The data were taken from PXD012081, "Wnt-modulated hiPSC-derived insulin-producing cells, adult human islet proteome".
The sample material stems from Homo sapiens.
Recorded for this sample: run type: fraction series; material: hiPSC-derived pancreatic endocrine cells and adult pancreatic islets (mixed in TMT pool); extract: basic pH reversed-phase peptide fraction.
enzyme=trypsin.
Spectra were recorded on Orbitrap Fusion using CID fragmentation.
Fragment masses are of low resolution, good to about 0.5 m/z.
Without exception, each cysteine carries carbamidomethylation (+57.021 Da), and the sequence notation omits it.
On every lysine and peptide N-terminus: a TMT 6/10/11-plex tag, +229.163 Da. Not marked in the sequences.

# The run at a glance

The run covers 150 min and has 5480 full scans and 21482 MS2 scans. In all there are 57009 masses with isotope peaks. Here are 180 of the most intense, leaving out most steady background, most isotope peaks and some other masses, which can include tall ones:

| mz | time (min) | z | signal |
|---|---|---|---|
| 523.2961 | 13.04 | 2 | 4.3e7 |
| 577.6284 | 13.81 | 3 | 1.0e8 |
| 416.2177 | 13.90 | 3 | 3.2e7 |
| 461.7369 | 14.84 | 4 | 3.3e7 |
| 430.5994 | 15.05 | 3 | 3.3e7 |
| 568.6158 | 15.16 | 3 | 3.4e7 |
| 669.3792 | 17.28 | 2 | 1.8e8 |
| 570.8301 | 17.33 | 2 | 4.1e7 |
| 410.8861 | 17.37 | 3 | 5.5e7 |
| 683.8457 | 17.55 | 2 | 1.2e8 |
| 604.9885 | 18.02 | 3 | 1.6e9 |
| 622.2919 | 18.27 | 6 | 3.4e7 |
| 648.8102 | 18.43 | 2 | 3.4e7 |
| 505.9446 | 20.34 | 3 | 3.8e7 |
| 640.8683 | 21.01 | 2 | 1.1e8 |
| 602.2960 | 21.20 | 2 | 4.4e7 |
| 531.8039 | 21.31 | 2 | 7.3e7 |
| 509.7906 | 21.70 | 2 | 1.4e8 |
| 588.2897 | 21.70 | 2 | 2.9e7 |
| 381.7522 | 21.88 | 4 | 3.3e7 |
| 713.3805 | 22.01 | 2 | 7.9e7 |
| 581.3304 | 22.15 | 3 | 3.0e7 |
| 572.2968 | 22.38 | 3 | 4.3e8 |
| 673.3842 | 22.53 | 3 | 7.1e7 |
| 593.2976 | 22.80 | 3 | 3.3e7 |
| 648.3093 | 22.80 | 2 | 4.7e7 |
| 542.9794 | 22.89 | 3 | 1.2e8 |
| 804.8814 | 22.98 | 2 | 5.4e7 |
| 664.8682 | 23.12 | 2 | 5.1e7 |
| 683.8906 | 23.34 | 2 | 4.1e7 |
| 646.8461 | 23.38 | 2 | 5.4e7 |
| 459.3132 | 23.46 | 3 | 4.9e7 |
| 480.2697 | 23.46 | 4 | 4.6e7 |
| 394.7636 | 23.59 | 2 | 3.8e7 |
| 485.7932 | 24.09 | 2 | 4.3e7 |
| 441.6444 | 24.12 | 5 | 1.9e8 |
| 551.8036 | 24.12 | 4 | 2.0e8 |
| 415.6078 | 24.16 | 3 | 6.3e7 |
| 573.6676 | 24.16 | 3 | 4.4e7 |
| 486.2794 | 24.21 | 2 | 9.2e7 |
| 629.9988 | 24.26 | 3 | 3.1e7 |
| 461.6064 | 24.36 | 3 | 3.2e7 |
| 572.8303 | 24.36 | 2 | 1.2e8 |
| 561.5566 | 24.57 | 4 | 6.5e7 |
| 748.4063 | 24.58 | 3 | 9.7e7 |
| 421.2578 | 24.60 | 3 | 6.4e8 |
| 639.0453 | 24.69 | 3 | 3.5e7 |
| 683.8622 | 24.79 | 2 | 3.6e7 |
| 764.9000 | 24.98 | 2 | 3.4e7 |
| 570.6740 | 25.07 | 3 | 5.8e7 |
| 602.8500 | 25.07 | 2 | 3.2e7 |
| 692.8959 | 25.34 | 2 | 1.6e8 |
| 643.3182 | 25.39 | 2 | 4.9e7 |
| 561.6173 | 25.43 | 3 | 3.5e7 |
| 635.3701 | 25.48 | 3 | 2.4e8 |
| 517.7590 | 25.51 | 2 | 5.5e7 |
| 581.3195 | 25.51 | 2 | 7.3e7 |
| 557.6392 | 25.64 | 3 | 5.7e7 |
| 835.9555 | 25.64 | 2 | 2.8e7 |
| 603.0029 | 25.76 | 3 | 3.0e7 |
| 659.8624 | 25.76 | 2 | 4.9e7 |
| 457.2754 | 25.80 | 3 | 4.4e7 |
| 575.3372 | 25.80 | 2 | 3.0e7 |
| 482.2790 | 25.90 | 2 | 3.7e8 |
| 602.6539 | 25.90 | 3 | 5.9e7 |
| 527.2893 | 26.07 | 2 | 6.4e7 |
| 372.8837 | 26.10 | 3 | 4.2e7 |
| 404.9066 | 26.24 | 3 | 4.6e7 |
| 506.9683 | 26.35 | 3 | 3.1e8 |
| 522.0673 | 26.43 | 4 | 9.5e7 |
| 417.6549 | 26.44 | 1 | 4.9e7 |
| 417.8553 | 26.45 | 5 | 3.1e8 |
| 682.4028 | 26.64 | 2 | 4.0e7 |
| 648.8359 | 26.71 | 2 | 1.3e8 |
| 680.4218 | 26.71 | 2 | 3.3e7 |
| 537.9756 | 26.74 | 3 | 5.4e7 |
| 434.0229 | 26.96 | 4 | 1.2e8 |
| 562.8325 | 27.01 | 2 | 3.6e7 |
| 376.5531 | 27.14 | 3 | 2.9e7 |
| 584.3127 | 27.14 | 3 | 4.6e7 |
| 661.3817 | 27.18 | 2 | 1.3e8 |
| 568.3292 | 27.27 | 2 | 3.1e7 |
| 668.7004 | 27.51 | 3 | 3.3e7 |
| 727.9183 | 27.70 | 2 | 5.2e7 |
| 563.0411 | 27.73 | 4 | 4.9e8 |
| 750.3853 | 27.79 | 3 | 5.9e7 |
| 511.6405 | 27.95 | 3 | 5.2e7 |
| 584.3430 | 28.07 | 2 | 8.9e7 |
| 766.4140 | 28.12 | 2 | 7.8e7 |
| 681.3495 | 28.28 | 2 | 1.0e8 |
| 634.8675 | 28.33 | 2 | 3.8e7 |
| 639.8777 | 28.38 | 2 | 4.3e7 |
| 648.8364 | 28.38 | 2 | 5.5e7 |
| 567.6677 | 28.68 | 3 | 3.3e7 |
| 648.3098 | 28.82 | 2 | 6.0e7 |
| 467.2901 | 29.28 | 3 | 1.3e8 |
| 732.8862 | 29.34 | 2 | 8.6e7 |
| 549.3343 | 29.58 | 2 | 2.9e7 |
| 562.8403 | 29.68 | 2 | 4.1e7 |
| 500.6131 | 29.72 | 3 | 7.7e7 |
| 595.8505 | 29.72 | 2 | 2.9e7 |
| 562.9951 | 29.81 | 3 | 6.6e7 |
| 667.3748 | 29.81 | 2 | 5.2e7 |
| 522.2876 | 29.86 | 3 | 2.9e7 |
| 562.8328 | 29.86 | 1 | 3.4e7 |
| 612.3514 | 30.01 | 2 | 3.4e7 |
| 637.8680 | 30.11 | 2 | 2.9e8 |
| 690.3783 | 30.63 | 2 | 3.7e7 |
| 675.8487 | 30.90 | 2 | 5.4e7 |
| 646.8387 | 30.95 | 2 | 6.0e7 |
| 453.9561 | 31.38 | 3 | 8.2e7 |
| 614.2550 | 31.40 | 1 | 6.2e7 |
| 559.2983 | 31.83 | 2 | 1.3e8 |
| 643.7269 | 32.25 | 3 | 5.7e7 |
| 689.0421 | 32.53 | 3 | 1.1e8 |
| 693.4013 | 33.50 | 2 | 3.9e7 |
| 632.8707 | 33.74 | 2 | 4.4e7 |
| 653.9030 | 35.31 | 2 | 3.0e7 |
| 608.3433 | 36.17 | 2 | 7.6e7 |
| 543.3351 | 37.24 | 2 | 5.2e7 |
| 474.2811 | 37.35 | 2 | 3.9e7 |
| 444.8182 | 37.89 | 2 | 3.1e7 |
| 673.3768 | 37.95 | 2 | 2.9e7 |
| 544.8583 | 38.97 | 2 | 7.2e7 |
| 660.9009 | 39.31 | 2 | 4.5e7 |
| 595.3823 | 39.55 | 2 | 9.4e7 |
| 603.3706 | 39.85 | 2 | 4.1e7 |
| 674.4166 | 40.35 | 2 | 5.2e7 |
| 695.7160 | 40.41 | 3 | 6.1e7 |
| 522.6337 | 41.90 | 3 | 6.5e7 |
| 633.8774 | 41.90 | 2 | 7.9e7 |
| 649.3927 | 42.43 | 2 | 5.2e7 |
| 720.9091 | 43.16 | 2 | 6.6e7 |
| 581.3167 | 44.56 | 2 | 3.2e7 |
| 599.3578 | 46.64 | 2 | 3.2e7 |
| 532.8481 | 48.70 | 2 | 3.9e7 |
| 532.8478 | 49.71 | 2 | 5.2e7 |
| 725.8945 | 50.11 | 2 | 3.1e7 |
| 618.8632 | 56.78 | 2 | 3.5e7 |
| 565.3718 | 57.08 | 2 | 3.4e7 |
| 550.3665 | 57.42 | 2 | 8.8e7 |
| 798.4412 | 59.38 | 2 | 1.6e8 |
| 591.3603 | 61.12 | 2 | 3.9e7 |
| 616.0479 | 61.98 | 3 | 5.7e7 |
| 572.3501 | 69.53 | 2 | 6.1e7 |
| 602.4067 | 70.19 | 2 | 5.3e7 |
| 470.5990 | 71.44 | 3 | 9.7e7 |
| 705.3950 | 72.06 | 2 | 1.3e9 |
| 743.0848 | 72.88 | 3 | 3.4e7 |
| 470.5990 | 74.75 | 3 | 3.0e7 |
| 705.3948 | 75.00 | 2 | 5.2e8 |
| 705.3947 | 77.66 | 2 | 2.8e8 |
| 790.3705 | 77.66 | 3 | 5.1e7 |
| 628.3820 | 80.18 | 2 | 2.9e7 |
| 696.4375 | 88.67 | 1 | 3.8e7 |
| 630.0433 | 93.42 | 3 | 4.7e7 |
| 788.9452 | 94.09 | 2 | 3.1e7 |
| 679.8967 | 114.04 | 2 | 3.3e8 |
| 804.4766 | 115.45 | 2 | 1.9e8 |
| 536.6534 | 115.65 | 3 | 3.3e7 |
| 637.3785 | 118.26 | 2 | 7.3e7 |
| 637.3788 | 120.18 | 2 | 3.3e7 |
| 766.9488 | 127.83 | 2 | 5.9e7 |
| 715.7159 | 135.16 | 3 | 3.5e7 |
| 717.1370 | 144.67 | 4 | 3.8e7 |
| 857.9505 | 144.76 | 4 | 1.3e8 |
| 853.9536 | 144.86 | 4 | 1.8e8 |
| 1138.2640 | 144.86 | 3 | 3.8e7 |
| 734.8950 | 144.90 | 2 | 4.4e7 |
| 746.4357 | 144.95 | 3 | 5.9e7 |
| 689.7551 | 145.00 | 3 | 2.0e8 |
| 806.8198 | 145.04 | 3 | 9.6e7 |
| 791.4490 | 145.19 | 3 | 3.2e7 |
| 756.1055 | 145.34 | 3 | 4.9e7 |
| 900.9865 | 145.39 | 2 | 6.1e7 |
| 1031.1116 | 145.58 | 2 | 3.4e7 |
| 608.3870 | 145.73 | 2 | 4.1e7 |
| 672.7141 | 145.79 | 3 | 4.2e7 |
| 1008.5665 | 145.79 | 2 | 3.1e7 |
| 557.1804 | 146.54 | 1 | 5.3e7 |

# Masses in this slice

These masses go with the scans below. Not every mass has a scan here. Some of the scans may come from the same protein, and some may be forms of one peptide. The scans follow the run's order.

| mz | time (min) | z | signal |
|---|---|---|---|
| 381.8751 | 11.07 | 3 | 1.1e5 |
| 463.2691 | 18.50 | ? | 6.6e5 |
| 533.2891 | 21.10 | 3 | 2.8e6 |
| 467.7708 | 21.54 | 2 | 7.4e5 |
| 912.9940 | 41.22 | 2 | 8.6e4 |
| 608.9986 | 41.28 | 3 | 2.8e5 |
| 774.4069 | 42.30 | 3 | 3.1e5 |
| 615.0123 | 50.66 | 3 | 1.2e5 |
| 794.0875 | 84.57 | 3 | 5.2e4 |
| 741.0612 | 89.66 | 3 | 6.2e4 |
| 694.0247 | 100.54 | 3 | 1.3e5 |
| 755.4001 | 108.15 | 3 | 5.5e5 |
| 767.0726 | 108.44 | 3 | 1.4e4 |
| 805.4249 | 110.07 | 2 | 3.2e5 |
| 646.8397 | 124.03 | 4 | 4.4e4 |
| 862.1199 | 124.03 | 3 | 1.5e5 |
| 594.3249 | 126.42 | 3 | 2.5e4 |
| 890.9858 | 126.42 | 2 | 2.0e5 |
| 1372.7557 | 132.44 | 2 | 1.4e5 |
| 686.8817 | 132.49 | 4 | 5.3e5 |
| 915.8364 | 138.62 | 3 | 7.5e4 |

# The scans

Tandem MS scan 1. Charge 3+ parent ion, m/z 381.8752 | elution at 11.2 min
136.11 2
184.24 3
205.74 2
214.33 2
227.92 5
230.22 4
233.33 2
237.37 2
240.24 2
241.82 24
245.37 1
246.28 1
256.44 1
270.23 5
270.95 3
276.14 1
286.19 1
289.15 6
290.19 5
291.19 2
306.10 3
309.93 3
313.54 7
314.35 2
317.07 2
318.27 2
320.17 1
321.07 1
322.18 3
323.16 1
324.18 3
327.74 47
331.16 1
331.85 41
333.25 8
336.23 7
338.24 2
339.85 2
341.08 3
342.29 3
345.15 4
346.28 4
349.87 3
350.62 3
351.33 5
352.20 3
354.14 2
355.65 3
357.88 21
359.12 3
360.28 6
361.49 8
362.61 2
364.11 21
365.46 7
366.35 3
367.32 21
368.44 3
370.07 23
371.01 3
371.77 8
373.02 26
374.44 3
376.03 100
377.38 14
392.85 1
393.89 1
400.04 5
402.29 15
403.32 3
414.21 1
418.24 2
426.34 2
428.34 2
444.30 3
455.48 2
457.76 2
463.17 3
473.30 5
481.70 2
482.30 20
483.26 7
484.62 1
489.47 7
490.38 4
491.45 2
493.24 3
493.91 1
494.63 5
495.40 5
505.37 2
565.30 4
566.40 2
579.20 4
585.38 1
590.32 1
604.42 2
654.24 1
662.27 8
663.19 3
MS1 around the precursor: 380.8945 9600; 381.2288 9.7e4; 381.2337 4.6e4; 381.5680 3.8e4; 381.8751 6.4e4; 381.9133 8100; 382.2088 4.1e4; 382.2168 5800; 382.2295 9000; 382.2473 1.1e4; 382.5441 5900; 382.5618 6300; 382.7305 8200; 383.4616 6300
Ions assigned:
- 241.82: b2++
- 289.15: y2
- 331.85: y5++
- 367.32: b1
- 368.44: b1 isotope
- 376.03: prec-H2O+++
- 402.29: y3
- 403.32: y3 isotope
- 482.30: b2
- 483.26: b2 isotope
- 565.30: y4
- 566.40: y4 isotope
- 662.27: y5
- 663.19: y5 isotope
Suggested sequence: HDPYINR, probability 90%
Source protein: mRNA-decapping enzyme 1B (DCP1B, Q8IZD4)

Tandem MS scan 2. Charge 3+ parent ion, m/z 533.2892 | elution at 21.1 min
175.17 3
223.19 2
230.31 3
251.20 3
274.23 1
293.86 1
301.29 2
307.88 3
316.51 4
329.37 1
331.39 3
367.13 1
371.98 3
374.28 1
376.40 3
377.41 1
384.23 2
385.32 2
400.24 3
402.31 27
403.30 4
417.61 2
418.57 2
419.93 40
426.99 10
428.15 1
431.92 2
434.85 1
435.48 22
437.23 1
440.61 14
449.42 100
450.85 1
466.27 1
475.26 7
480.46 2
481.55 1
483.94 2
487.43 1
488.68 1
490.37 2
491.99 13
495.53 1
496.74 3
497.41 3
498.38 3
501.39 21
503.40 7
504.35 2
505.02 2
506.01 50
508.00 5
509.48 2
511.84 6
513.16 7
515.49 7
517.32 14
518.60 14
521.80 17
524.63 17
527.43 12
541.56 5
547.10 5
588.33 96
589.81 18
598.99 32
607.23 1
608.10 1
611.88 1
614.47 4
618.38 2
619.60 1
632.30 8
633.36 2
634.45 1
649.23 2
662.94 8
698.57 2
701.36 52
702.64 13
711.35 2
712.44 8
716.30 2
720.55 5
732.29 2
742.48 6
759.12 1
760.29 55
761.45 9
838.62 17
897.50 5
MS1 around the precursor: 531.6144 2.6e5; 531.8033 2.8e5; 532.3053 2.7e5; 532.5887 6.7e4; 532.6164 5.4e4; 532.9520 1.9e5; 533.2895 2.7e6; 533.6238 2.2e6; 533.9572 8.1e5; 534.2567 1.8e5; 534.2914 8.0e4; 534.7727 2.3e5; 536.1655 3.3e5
Ions assigned:
- 175.17: y1
- 331.39: b1
- 402.31: y3 or b2
- 419.93: y7++
- 449.42: b6++
- 503.40: a3
- 506.01: b7++
- 517.32: y4
- 527.43: prec-H2O+++
- 541.56: b8++
- 588.33: y5
- 589.81: b9-H2O++ or y10-H2O++
- 598.99: y10++ or b9++
- 632.30: b4
- 633.36: b4 isotope
- 662.94: b10++
- 701.36: y6
- 712.44: b11++
- 742.48: b5-H2O
- 760.29: b5
- 761.45: b5 isotope
- 838.62: y7
- 897.50: b6
Suggested sequence: TAETQHIADQVR, probability 99%
Source protein: Cystatin-B (CSTB, P04080)

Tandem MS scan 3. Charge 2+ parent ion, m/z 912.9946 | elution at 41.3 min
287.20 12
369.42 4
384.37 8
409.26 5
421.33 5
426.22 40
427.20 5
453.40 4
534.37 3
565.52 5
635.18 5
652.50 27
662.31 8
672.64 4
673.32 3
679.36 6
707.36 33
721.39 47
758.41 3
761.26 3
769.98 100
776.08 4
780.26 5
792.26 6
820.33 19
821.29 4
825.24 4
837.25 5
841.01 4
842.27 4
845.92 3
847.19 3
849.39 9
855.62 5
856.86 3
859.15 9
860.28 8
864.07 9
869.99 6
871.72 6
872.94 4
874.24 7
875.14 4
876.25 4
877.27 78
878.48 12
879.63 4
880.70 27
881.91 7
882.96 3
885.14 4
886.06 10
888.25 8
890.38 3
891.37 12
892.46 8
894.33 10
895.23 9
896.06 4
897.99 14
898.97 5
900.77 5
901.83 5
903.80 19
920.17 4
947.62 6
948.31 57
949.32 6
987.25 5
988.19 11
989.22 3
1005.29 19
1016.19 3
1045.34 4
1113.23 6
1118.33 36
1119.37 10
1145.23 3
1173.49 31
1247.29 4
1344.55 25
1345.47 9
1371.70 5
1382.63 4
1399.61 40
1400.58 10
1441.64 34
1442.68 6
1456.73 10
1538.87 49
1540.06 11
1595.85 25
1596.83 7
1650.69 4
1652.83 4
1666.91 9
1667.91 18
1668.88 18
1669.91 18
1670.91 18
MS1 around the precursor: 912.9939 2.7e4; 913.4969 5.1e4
Ions assigned:
- 287.20: b1
- 384.37: b2
- 426.22: y4
- 427.20: y4 isotope
- 635.18: y6-NH3
- 652.50: y6
- 679.36: a5
- 707.36: b5
- 721.39: y13++
- 769.98: y14++
- 780.26: y7
- 792.26: a6
- 820.33: b6
- 821.29: b6 isotope
- 877.27: y8
- 903.80: prec-H2O++
- 948.31: b7
- 949.32: b7 isotope
- 987.25: y9-H2O
- 1005.29: y9
- 1045.34: b8
- 1118.33: y10
- 1119.37: y10 isotope
- 1173.49: b9
- 1344.55: y12
- 1345.47: y12 isotope
- 1371.70: a11
- 1382.63: b11-NH3
- 1399.61: b11
- 1400.58: b11 isotope
- 1441.64: y13
- 1442.68: y13 isotope
- 1456.73: b12
- 1538.87: y14
- 1540.06: y14 isotope
- 1650.69: b14
Suggested sequence: GPPPELQPQPEGPPR, probability 99%
Source protein: Laminin subunit alpha-5 (LAMA5, O15230)

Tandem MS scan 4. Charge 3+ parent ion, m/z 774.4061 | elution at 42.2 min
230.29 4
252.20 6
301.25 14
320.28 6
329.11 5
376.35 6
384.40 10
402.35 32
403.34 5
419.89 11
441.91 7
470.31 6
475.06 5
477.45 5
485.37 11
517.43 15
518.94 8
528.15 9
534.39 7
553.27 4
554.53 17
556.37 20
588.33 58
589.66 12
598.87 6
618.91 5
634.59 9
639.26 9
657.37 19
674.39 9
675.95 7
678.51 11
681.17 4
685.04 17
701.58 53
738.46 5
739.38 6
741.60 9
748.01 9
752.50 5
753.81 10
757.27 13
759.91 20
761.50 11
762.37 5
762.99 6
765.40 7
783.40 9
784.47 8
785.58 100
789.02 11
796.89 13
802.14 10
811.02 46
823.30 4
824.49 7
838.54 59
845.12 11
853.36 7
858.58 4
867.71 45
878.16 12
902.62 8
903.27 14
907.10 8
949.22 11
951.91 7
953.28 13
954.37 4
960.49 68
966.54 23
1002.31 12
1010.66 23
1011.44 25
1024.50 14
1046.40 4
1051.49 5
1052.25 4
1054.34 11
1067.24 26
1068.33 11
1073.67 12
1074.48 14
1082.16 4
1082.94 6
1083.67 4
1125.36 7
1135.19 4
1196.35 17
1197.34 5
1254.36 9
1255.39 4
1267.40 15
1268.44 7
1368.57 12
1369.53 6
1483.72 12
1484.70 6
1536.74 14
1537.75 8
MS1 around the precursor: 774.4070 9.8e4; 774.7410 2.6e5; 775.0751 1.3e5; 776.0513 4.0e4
Against scan 2, the neutral mass is about 723.35 Da heavier. Recurring here: scan 2's y4, y5, y6, y7 and y7++. Shifted by that mass, divided by the ion's charge: scan 2's b5 to 1483.72 (b13 here), b6++ to 811.02 (b14++ here), b7++ to 867.71 (b15++ here), b8++ to 903.27 (b16++ here), b10++ to 1024.50 (b18++ here).
Ions assigned:
- 301.25: b1
- 402.35: y3
- 403.34: y3 isotope
- 419.89: y7++
- 485.37: b3
- 517.43: y4
- 534.39: y9++
- 554.53: b10-H2O++
- 556.37: b4
- 588.33: y5
- 598.87: y10++
- 618.91: b11-H2O++
- 634.59: y11++
- 657.37: b5
- 678.51: b12++
- 685.04: y12++
- 701.58: y6
- 785.58: b6
- 802.14: b14-H2O++
- 811.02: b14++
- 838.54: y7
- 867.71: b15++
- 903.27: b16++
- 960.49: b17++
- 966.54: y8
- 1011.44: y19++
- 1024.50: b18++
- 1074.48: b19++
- 1368.57: y12
- 1369.53: y12 isotope
- 1483.72: b13
- 1484.70: b13 isotope
- 1536.74: y14
- 1537.75: y14 isotope
Suggested sequence: APSATQPATAETQHIADQVR, probability 99%
Source protein: Cystatin-B (CSTB, P04080)

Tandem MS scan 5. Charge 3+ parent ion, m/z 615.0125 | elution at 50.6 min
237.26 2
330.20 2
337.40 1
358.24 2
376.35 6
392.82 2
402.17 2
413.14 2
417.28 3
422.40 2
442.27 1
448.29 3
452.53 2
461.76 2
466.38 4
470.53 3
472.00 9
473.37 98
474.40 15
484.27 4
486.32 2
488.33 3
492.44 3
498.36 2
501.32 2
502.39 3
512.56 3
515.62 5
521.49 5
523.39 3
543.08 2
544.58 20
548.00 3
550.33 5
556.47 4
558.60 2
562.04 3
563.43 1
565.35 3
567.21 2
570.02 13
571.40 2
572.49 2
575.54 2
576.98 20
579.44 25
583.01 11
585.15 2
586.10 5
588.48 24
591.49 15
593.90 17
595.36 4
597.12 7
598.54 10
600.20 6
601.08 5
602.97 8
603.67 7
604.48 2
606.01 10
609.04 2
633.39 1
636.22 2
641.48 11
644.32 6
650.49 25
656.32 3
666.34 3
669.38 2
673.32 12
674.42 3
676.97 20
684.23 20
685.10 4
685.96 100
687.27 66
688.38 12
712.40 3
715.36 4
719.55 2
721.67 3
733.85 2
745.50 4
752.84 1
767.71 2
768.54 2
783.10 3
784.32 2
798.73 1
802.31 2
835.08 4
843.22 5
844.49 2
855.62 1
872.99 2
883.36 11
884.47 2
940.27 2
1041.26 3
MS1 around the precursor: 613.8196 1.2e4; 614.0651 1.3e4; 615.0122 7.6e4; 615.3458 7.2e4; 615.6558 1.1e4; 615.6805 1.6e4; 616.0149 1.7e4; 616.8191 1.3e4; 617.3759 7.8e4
Ions assigned:
- 376.35: y1
- 473.37: y2
- 474.40: y2 isotope
- 544.58: y3
- 570.02: y9-H2O++
- 576.98: b10-H2O++
- 588.48: b4
- 641.48: b11-H2O++
- 650.49: b11++
- 673.32: y4
- 674.42: y4 isotope
- 676.97: b12-H2O++
- 685.96: b12++
- 687.27: b5
- 688.38: b5 isotope
- 883.36: b7
- 884.47: b7 isotope
Suggested sequence: DSGVVPVGTEEAPK, probability 99%
Source protein: Complex I assembly factor TMEM126B, mitochondrial (TMEM126B, Q8IUX1)

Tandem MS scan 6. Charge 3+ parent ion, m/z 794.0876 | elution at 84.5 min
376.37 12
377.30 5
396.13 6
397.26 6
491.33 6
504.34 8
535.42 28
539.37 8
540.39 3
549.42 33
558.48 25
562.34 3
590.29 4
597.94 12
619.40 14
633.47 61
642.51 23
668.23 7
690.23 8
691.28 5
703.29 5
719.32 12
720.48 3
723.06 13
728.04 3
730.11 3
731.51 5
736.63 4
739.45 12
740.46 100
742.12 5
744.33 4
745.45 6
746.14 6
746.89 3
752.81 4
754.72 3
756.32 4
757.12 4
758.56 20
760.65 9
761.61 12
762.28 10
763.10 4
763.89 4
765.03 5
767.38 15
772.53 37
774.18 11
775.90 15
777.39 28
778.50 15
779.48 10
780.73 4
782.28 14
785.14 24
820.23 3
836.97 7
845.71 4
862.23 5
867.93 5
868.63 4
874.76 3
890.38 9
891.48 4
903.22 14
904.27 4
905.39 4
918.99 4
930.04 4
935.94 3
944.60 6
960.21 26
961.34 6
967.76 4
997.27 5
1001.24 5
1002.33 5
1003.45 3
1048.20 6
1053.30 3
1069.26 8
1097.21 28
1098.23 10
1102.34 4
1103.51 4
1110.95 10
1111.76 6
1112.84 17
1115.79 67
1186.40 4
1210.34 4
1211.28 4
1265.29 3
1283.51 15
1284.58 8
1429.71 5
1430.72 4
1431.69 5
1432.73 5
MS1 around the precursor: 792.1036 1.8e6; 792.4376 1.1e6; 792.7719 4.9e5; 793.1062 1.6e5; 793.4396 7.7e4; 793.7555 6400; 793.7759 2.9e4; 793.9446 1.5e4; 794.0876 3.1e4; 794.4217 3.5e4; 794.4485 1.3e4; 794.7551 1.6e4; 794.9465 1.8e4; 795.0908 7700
Ions assigned:
- 504.34: y2
- 549.42: b8++
- 558.48: y7++
- 597.94: b9++
- 633.47: b10++
- 642.51: y9++
- 690.23: y3
- 691.28: y3 isotope
- 703.29: b4
- 739.45: y11++
- 774.18: b5
- 777.39: y4
- 778.50: y4 isotope
- 845.71: b14++
- 874.76: y14++
- 890.38: y5
- 891.48: y5 isotope
- 903.22: b6
- 904.27: b6 isotope
- 960.21: b7
- 961.34: b7 isotope
- 1097.21: b8
- 1098.23: b8 isotope
- 1115.79: y7
- 1186.40: y8
- 1265.29: b10
- 1283.51: y9
- 1284.58: y9 isotope
Suggested sequence: LECAAEGHPAPQISWQK, probability 99%
Source protein: Leucine-rich repeats and immunoglobulin-like domains protein 2 (LRIG2, O94898)

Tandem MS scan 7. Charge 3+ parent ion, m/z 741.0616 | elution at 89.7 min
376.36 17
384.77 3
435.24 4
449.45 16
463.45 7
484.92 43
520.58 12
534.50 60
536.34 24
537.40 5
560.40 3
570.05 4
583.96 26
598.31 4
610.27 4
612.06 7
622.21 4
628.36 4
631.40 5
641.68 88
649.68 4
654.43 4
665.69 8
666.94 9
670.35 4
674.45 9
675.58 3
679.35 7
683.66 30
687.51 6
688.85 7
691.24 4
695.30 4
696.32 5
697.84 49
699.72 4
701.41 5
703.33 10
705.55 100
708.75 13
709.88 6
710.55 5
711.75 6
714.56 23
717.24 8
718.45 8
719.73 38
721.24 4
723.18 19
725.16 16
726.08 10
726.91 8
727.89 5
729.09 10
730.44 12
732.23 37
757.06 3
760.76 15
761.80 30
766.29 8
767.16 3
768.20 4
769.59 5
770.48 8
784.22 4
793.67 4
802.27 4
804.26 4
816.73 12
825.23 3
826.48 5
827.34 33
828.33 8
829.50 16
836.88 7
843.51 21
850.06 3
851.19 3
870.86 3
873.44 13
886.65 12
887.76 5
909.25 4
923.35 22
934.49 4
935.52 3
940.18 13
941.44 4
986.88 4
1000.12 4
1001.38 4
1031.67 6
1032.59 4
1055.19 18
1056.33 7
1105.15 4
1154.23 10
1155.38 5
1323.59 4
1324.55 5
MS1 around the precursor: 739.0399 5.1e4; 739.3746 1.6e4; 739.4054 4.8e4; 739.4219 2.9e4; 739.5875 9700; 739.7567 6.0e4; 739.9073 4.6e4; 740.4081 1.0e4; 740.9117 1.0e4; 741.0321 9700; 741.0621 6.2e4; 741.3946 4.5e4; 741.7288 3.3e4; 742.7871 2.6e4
Ions assigned:
- 376.36: y1
- 449.45: b7++
- 484.92: b8++
- 534.50: b9++
- 536.34: y2
- 537.40: y2 isotope
- 583.96: b10++
- 631.40: b5
- 641.68: b11++
- 697.84: b12++
- 732.23: b13-H2O++
- 827.34: y5
- 828.33: y5 isotope
- 843.51: b15++
- 1324.55: y10
Suggested sequence: GAVSSHEAVVDLSGFCK, probability 98%
Source protein: Zinc finger and BTB domain-containing protein 11 (ZBTB11, O95625)

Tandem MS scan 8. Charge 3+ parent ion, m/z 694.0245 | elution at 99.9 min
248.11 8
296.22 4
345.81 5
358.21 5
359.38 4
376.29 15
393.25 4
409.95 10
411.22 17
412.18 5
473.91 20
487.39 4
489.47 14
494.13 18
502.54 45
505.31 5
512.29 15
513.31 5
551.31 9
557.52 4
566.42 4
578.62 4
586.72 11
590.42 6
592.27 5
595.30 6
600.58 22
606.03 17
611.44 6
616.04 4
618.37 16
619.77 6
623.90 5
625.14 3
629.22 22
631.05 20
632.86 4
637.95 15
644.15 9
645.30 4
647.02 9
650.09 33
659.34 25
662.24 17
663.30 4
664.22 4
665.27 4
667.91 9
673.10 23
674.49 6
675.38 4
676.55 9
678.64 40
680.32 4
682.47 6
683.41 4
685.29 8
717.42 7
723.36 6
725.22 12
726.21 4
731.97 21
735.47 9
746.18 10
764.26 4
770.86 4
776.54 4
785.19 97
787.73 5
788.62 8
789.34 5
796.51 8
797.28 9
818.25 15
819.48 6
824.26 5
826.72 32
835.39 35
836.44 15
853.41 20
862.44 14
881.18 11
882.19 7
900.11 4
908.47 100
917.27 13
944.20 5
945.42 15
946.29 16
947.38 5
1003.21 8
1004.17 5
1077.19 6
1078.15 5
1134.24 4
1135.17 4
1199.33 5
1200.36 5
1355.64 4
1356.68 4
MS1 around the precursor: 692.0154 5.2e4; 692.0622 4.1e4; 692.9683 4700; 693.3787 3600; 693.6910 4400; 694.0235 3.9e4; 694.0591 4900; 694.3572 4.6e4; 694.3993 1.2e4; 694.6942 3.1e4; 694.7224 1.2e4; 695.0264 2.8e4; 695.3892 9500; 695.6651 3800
Ions assigned:
- 248.11: y3
- 393.25: b1
- 411.22: y4
- 412.18: y4 isotope
- 494.13: b2
- 512.29: y5
- 513.31: y5 isotope
- 600.58: b9++
- 629.22: b10++
- 662.24: a4
- 678.64: b11++
- 725.22: y7
- 726.21: y7 isotope
- 735.47: b12++
- 785.19: b13++
- 818.25: b5
- 824.26: y8
- 826.72: b14-H2O++
- 835.39: b14++
- 881.18: y9
- 882.19: y9 isotope
- 908.47: b15-H2O++ or b15-NH3++
- 917.27: b15++
- 945.42: b16++
- 946.29: b6
- 947.38: b6 isotope
- 1355.64: b11
- 1356.68: b11 isotope
Suggested sequence: YTPVQQGPVGVNVTYGGD, probability 90%
Source protein: Filamin-A (FLNA, P21333)

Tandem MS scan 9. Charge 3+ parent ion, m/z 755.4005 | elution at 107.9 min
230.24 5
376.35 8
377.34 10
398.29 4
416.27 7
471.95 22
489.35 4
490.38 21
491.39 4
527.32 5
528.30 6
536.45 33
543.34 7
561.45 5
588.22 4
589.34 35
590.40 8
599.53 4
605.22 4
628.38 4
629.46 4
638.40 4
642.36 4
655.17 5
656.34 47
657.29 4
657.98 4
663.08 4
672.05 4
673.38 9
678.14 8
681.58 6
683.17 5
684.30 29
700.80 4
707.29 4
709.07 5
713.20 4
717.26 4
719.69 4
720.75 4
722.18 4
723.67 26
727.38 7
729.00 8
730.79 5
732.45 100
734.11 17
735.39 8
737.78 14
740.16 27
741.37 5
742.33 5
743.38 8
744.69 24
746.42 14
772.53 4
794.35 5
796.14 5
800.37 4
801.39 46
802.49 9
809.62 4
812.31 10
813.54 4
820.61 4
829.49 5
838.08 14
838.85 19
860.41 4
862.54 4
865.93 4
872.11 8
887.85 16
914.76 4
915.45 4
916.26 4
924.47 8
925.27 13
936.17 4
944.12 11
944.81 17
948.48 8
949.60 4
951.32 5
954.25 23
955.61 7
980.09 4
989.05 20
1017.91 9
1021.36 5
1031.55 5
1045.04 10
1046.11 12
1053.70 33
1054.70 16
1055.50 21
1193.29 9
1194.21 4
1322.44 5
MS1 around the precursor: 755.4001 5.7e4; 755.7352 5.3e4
Ions assigned:
- 377.34: b1
- 416.27: y3
- 471.95: y7++
- 490.38: b2
- 491.39: b2 isotope
- 536.45: y8++
- 561.45: a3
- 589.34: b3
- 590.40: b3 isotope
- 656.34: y5-NH3
- 657.29: y5-NH3 isotope
- 673.38: y5
- 732.45: y11++
- 801.39: b5
- 802.49: b5 isotope
- 812.31: y6-NH3
- 838.85: y13++
- 860.41: b12++
- 887.85: y14++
- 924.47: y7-H2O
- 925.27: b13++
- 944.81: y15++
- 989.05: b14++
Suggested sequence: FLVPDYNDEIRQEQLR, probability 99%
Source protein: KH domain-containing, RNA-binding, signal transduction-associated protein 2 (KHDRBS2, Q5VWX1)

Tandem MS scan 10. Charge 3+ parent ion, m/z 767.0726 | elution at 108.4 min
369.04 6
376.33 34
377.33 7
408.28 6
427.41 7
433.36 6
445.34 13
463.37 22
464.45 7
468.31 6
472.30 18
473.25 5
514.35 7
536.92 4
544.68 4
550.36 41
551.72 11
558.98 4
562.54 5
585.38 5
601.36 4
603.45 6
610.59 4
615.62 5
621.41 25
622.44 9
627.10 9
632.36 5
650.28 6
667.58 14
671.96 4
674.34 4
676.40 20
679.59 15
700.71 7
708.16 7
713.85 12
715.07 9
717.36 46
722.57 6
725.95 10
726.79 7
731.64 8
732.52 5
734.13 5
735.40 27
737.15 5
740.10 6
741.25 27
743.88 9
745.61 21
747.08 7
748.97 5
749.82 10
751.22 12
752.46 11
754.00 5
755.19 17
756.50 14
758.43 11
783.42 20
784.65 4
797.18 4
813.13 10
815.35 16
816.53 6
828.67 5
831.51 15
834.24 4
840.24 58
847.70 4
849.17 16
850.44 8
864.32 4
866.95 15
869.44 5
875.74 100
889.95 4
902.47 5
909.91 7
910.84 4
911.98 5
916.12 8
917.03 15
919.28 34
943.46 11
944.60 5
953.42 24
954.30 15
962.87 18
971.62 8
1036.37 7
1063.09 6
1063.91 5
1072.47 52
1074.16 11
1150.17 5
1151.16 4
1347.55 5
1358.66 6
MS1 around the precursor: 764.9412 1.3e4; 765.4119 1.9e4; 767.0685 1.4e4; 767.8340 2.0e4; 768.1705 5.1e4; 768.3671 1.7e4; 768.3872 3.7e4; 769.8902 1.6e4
Ions assigned:
- 376.33: y1
- 377.33: y1 isotope
- 445.34: b2 or y2-H2O
- 463.37: y2
- 464.45: y2 isotope
- 514.35: a3
- 550.36: y3
- 603.45: y4-H2O
- 621.41: y4
- 622.44: y4 isotope
- 667.58: b10-H2O++
- 676.40: b10++
- 717.36: b11-H2O++ or y5-NH3
- 725.95: b11++
- 783.42: b12++
- 815.35: b5
- 816.53: b5 isotope
- 840.24: b13++
- 875.74: b14++
- 919.28: b15++
Suggested sequence: SQPCLTSFNSVDIASSK, probability 99%
Source protein: Selenocysteine insertion sequence-binding protein 2-like (SECISBP2L, Q93073)

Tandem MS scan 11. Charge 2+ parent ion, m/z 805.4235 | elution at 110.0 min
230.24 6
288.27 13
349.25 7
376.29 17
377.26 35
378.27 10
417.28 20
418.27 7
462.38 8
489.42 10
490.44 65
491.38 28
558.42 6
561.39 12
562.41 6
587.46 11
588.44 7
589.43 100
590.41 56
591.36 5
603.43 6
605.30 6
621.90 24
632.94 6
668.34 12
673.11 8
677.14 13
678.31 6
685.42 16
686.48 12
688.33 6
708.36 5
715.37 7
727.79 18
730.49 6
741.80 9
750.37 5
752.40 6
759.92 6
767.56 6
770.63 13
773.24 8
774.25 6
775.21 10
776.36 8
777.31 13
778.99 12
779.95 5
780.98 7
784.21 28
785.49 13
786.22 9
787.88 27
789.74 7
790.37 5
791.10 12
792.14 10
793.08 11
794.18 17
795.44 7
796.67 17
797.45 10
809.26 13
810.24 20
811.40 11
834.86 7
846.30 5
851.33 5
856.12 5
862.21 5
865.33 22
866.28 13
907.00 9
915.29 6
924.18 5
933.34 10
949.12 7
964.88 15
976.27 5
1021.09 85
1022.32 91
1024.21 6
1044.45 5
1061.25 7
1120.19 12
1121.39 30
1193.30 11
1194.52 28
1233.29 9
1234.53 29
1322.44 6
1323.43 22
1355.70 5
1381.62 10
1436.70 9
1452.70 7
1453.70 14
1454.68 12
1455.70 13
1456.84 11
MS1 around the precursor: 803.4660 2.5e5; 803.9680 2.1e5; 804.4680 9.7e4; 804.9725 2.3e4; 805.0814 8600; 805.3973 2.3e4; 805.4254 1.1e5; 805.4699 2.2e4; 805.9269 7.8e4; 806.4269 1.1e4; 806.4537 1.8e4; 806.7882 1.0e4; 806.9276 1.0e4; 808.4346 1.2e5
Relative to scan 9, the neutral mass is about 654.35 Da lighter. Shared peaks include that scan's b1, b2 and b3.
Ions assigned:
- 288.27: y2
- 349.25: a1
- 377.26: b1
- 378.27: b1 isotope
- 417.28: y3
- 418.27: y3 isotope
- 462.38: a2
- 490.44: b2
- 491.38: b2 isotope
- 561.39: a3
- 589.43: b3
- 686.48: b4
- 796.67: prec-H2O++
- 809.26: y6
Suggested sequence: FLVPDYNDEIR, probability 99%
Source protein: KH domain-containing, RNA-binding, signal transduction-associated protein 2 (KHDRBS2, Q5VWX1)

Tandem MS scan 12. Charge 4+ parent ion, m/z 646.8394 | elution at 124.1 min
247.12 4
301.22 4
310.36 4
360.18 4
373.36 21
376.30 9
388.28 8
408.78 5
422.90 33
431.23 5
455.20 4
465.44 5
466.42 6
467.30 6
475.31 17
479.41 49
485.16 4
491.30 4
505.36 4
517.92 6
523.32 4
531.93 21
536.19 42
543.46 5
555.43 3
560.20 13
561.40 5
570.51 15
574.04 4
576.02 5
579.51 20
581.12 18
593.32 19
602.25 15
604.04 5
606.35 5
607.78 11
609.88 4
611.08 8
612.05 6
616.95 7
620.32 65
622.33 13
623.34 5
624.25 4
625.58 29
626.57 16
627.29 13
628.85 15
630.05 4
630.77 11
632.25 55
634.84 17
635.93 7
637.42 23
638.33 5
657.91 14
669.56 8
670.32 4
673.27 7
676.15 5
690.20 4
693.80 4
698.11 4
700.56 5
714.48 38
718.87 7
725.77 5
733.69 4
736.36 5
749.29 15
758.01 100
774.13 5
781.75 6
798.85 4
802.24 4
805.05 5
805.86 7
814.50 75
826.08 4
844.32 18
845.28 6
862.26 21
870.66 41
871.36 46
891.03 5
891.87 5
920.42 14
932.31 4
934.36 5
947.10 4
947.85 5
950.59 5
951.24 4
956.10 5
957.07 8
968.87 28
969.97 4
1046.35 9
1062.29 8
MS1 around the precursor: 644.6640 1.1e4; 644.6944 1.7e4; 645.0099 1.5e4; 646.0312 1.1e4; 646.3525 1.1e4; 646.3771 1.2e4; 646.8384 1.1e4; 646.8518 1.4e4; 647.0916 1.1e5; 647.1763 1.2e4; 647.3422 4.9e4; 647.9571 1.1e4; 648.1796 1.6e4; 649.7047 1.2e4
Ions assigned:
- 301.22: b1
- 373.36: b5++
- 388.28: b2
- 422.90: b6++
- 431.23: y3
- 479.41: b7++
- 485.16: b3
- 536.19: y8++ or b8++
- 560.20: y4
- 561.40: y4 isotope
- 579.51: b9++
- 581.12: y14+++
- 593.32: y9++
- 657.91: y10++
- 673.27: y5
- 714.48: y11++
- 758.01: y12++
- 814.50: y13++
- 844.32: b6
- 845.28: b6 isotope
- 871.36: y14++
- 920.42: y15++
- 934.36: y7
- 968.87: y16++
Suggested sequence: ASPYPVILSLENHCTLEQQR, probability 99%
Source protein: 1-phosphatidylinositol 4,5-bisphosphate phosphodiesterase delta-1 (PLCD1, P51178)

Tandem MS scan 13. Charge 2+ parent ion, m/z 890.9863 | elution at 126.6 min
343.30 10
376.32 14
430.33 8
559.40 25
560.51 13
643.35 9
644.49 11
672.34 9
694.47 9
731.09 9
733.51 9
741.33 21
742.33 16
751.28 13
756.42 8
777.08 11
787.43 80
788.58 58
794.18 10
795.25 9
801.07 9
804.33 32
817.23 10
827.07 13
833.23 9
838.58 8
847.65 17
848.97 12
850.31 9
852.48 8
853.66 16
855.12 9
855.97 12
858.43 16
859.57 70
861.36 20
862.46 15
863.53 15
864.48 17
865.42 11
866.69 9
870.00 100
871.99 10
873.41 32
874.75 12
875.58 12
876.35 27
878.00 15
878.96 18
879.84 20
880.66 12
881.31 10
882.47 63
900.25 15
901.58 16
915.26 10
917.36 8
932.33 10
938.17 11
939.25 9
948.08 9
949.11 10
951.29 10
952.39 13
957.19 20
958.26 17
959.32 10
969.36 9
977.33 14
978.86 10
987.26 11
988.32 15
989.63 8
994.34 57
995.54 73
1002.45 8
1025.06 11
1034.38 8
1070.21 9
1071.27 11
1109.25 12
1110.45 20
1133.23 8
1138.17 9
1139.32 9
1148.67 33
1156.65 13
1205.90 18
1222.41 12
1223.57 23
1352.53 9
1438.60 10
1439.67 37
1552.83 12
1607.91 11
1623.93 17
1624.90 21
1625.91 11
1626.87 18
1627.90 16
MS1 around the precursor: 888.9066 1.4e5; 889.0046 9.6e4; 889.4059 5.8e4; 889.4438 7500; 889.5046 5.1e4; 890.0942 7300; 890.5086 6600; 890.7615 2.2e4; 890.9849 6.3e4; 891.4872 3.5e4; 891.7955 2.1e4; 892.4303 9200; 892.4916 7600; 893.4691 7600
Ions assigned:
- 343.30: b1
- 430.33: b2
- 559.40: b3
- 644.49: a4
- 672.34: b4
- 787.43: b5
- 881.31: y7
- 994.34: y8
- 1438.60: y12
Suggested sequence: LSELDLSYNQLTR, probability 99%
Source protein: Leucine-rich repeats and immunoglobulin-like domains protein 2 (LRIG2, O94898)

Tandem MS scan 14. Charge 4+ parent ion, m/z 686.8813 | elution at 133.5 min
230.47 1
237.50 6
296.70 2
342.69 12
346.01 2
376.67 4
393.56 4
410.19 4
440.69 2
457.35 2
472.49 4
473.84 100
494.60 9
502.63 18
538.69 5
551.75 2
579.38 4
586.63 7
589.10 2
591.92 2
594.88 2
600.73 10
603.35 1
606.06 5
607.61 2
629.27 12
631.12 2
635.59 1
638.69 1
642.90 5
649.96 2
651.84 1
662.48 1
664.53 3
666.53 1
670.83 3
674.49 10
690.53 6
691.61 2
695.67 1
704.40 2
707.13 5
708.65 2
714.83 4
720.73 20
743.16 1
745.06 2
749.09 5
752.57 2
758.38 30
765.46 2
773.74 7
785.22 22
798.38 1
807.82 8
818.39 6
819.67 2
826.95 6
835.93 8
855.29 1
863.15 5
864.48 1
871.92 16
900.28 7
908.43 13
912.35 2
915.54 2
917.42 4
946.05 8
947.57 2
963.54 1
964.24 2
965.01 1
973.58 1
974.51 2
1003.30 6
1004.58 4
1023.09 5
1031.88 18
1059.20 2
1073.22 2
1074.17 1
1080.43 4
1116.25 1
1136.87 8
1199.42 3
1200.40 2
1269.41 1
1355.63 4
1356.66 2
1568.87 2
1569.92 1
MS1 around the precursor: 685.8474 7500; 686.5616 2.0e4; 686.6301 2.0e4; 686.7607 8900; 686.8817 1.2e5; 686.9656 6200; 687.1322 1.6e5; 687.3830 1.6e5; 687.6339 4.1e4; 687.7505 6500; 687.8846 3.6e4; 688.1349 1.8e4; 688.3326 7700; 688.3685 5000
Compared with scan 8, the neutral mass is about 664.44 Da heavier. The peaks in common include that scan's b2, b5, b9++, b11 and b13++.
Ions assigned:
- 342.69: y4++
- 473.84: b6++
- 494.60: b2
- 502.63: b7++
- 586.63: y3
- 600.73: b9++
- 629.27: b10++ or y10-H2O++
- 690.53: b4
- 691.61: b4 isotope
- 745.06: y12++
- 758.38: b20+++
- 773.74: y13++
- 785.22: b13++
- 818.39: b5
- 871.92: y15++
- 900.28: y16++
- 908.43: b15-H2O++ or b15-NH3++
- 1031.88: b18++
- 1136.87: b20++
- 1355.63: b11
- 1356.66: b11 isotope
Suggested sequence: YTPVQQGPVGVNVTYGGDPIPK, probability 99%
Source protein: Filamin-A (FLNA, P21333)

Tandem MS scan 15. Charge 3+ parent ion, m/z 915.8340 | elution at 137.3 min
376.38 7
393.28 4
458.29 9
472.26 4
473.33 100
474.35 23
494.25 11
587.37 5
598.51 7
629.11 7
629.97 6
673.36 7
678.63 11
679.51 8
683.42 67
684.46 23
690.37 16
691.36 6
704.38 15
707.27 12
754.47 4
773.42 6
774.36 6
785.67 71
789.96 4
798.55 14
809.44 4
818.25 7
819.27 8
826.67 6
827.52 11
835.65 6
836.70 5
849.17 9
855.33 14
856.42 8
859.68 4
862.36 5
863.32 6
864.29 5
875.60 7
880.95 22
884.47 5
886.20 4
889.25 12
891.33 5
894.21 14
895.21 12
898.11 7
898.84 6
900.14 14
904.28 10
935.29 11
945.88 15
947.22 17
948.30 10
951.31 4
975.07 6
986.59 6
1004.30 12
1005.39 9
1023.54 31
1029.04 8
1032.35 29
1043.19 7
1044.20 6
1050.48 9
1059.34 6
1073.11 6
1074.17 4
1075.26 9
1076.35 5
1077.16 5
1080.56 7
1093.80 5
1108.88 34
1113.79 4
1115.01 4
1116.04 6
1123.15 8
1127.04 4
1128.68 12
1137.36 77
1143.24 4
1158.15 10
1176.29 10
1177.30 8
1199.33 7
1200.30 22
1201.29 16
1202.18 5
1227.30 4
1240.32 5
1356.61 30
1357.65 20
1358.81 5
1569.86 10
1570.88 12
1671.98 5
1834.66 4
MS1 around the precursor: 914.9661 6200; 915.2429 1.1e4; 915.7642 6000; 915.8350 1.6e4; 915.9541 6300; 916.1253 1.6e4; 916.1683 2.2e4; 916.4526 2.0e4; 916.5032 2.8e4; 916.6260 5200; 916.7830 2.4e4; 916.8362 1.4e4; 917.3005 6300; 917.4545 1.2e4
Compared with scan 14, the neutral mass is about 0.98 Da heavier. Shared peaks include scan 14's b2, b4, b13++, b18++, b20++, y13++ and y16++.
Ions assigned:
- 376.38: y1
- 393.28: b1
- 473.33: y2
- 474.35: y2 isotope
- 494.25: b2
- 678.63: b11++
- 683.42: y4
- 684.46: y4 isotope
- 690.37: b4
- 691.36: b4 isotope
- 773.42: y13++
- 785.67: b13++
- 798.55: y5
- 819.27: b5
- 855.33: y6
- 856.42: y6 isotope
- 900.14: y16++
- 945.88: b16++
- 947.22: b6
- 948.30: b6 isotope
- 1004.30: b7
- 1005.39: b7 isotope
- 1029.04: y18++
- 1032.35: b18++
- 1080.56: b19++
- 1137.36: b20++
- 1356.61: b11
- 1357.65: b11 isotope
- 1569.86: b13
- 1570.88: b13 isotope
Suggested sequence: YTPVQ[Deamidated]QGPVGVNVTYGGDPIPK, probability 50%; or YTPVQQ[Deamidated]GPVGVNVTYGGDPIPK, probability 45%
Source protein: Filamin-A (FLNA, P21333)

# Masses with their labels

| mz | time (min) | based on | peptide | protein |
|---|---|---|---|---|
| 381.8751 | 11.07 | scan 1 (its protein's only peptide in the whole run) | HDPYINR | DCP1B (rests on one peptide) |
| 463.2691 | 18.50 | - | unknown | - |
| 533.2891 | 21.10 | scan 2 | TAETQHIADQVR | CSTB |
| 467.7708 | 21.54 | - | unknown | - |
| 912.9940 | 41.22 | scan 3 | GPPPELQPQPEGPPR | LAMA5 |
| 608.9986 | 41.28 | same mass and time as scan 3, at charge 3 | GPPPELQPQPEGPPR | LAMA5 |
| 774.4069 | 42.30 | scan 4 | APSATQPATAETQHIADQVR | CSTB |
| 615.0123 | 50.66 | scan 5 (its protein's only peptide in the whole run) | DSGVVPVGTEEAPK | TMEM126B (rests on one peptide) |
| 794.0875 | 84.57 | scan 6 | LECAAEGHPAPQISWQK | LRIG2 |
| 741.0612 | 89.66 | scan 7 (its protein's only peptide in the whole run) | GAVSSHEAVVDLSGFCK | ZBTB11 (rests on one peptide) |
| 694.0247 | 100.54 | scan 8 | YTPVQQGPVGVNVTYGGD | FLNA |
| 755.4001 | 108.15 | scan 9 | FLVPDYNDEIRQEQLR | KHDRBS2 |
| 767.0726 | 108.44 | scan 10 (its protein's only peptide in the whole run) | SQPCLTSFNSVDIASSK | SECISBP2L (rests on one peptide) |
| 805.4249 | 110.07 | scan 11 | FLVPDYNDEIR | KHDRBS2 |
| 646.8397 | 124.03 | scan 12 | ASPYPVILSLENHCTLEQQR | PLCD1 |
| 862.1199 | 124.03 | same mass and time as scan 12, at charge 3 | ASPYPVILSLENHCTLEQQR | PLCD1 |
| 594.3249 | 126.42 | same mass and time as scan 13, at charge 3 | LSELDLSYNQLTR | LRIG2 |
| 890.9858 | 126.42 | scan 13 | LSELDLSYNQLTR | LRIG2 |
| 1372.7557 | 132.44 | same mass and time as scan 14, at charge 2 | YTPVQQGPVGVNVTYGGDPIPK | FLNA |
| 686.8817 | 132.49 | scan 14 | YTPVQQGPVGVNVTYGGDPIPK | FLNA |
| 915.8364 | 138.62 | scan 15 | YTPVQ[Deamidated]QGPVGVNVTYGGDPIPK (site uncertain) | FLNA |

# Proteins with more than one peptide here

- Scans 2 and 4: 2 peptides of Cystatin-B (CSTB, P04080). These scans cover residues 5-24 of its 98 residues.
- Scans 6 and 13: 2 peptides of Leucine-rich repeats and immunoglobulin-like domains protein 2 (LRIG2, O94898). These scans cover residues 313-325 and 621-637 of its 1065 residues.
- Scans 8, 14 and 15: 2 peptides of Filamin-A (FLNA, P21333). These scans cover residues 937-958 of its 2647 residues.
- Scans 9 and 11: 2 peptides of KH domain-containing, RNA-binding, signal transduction-associated protein 2 (KHDRBS2, Q5VWX1). These scans cover residues 158-173 of its 349 residues.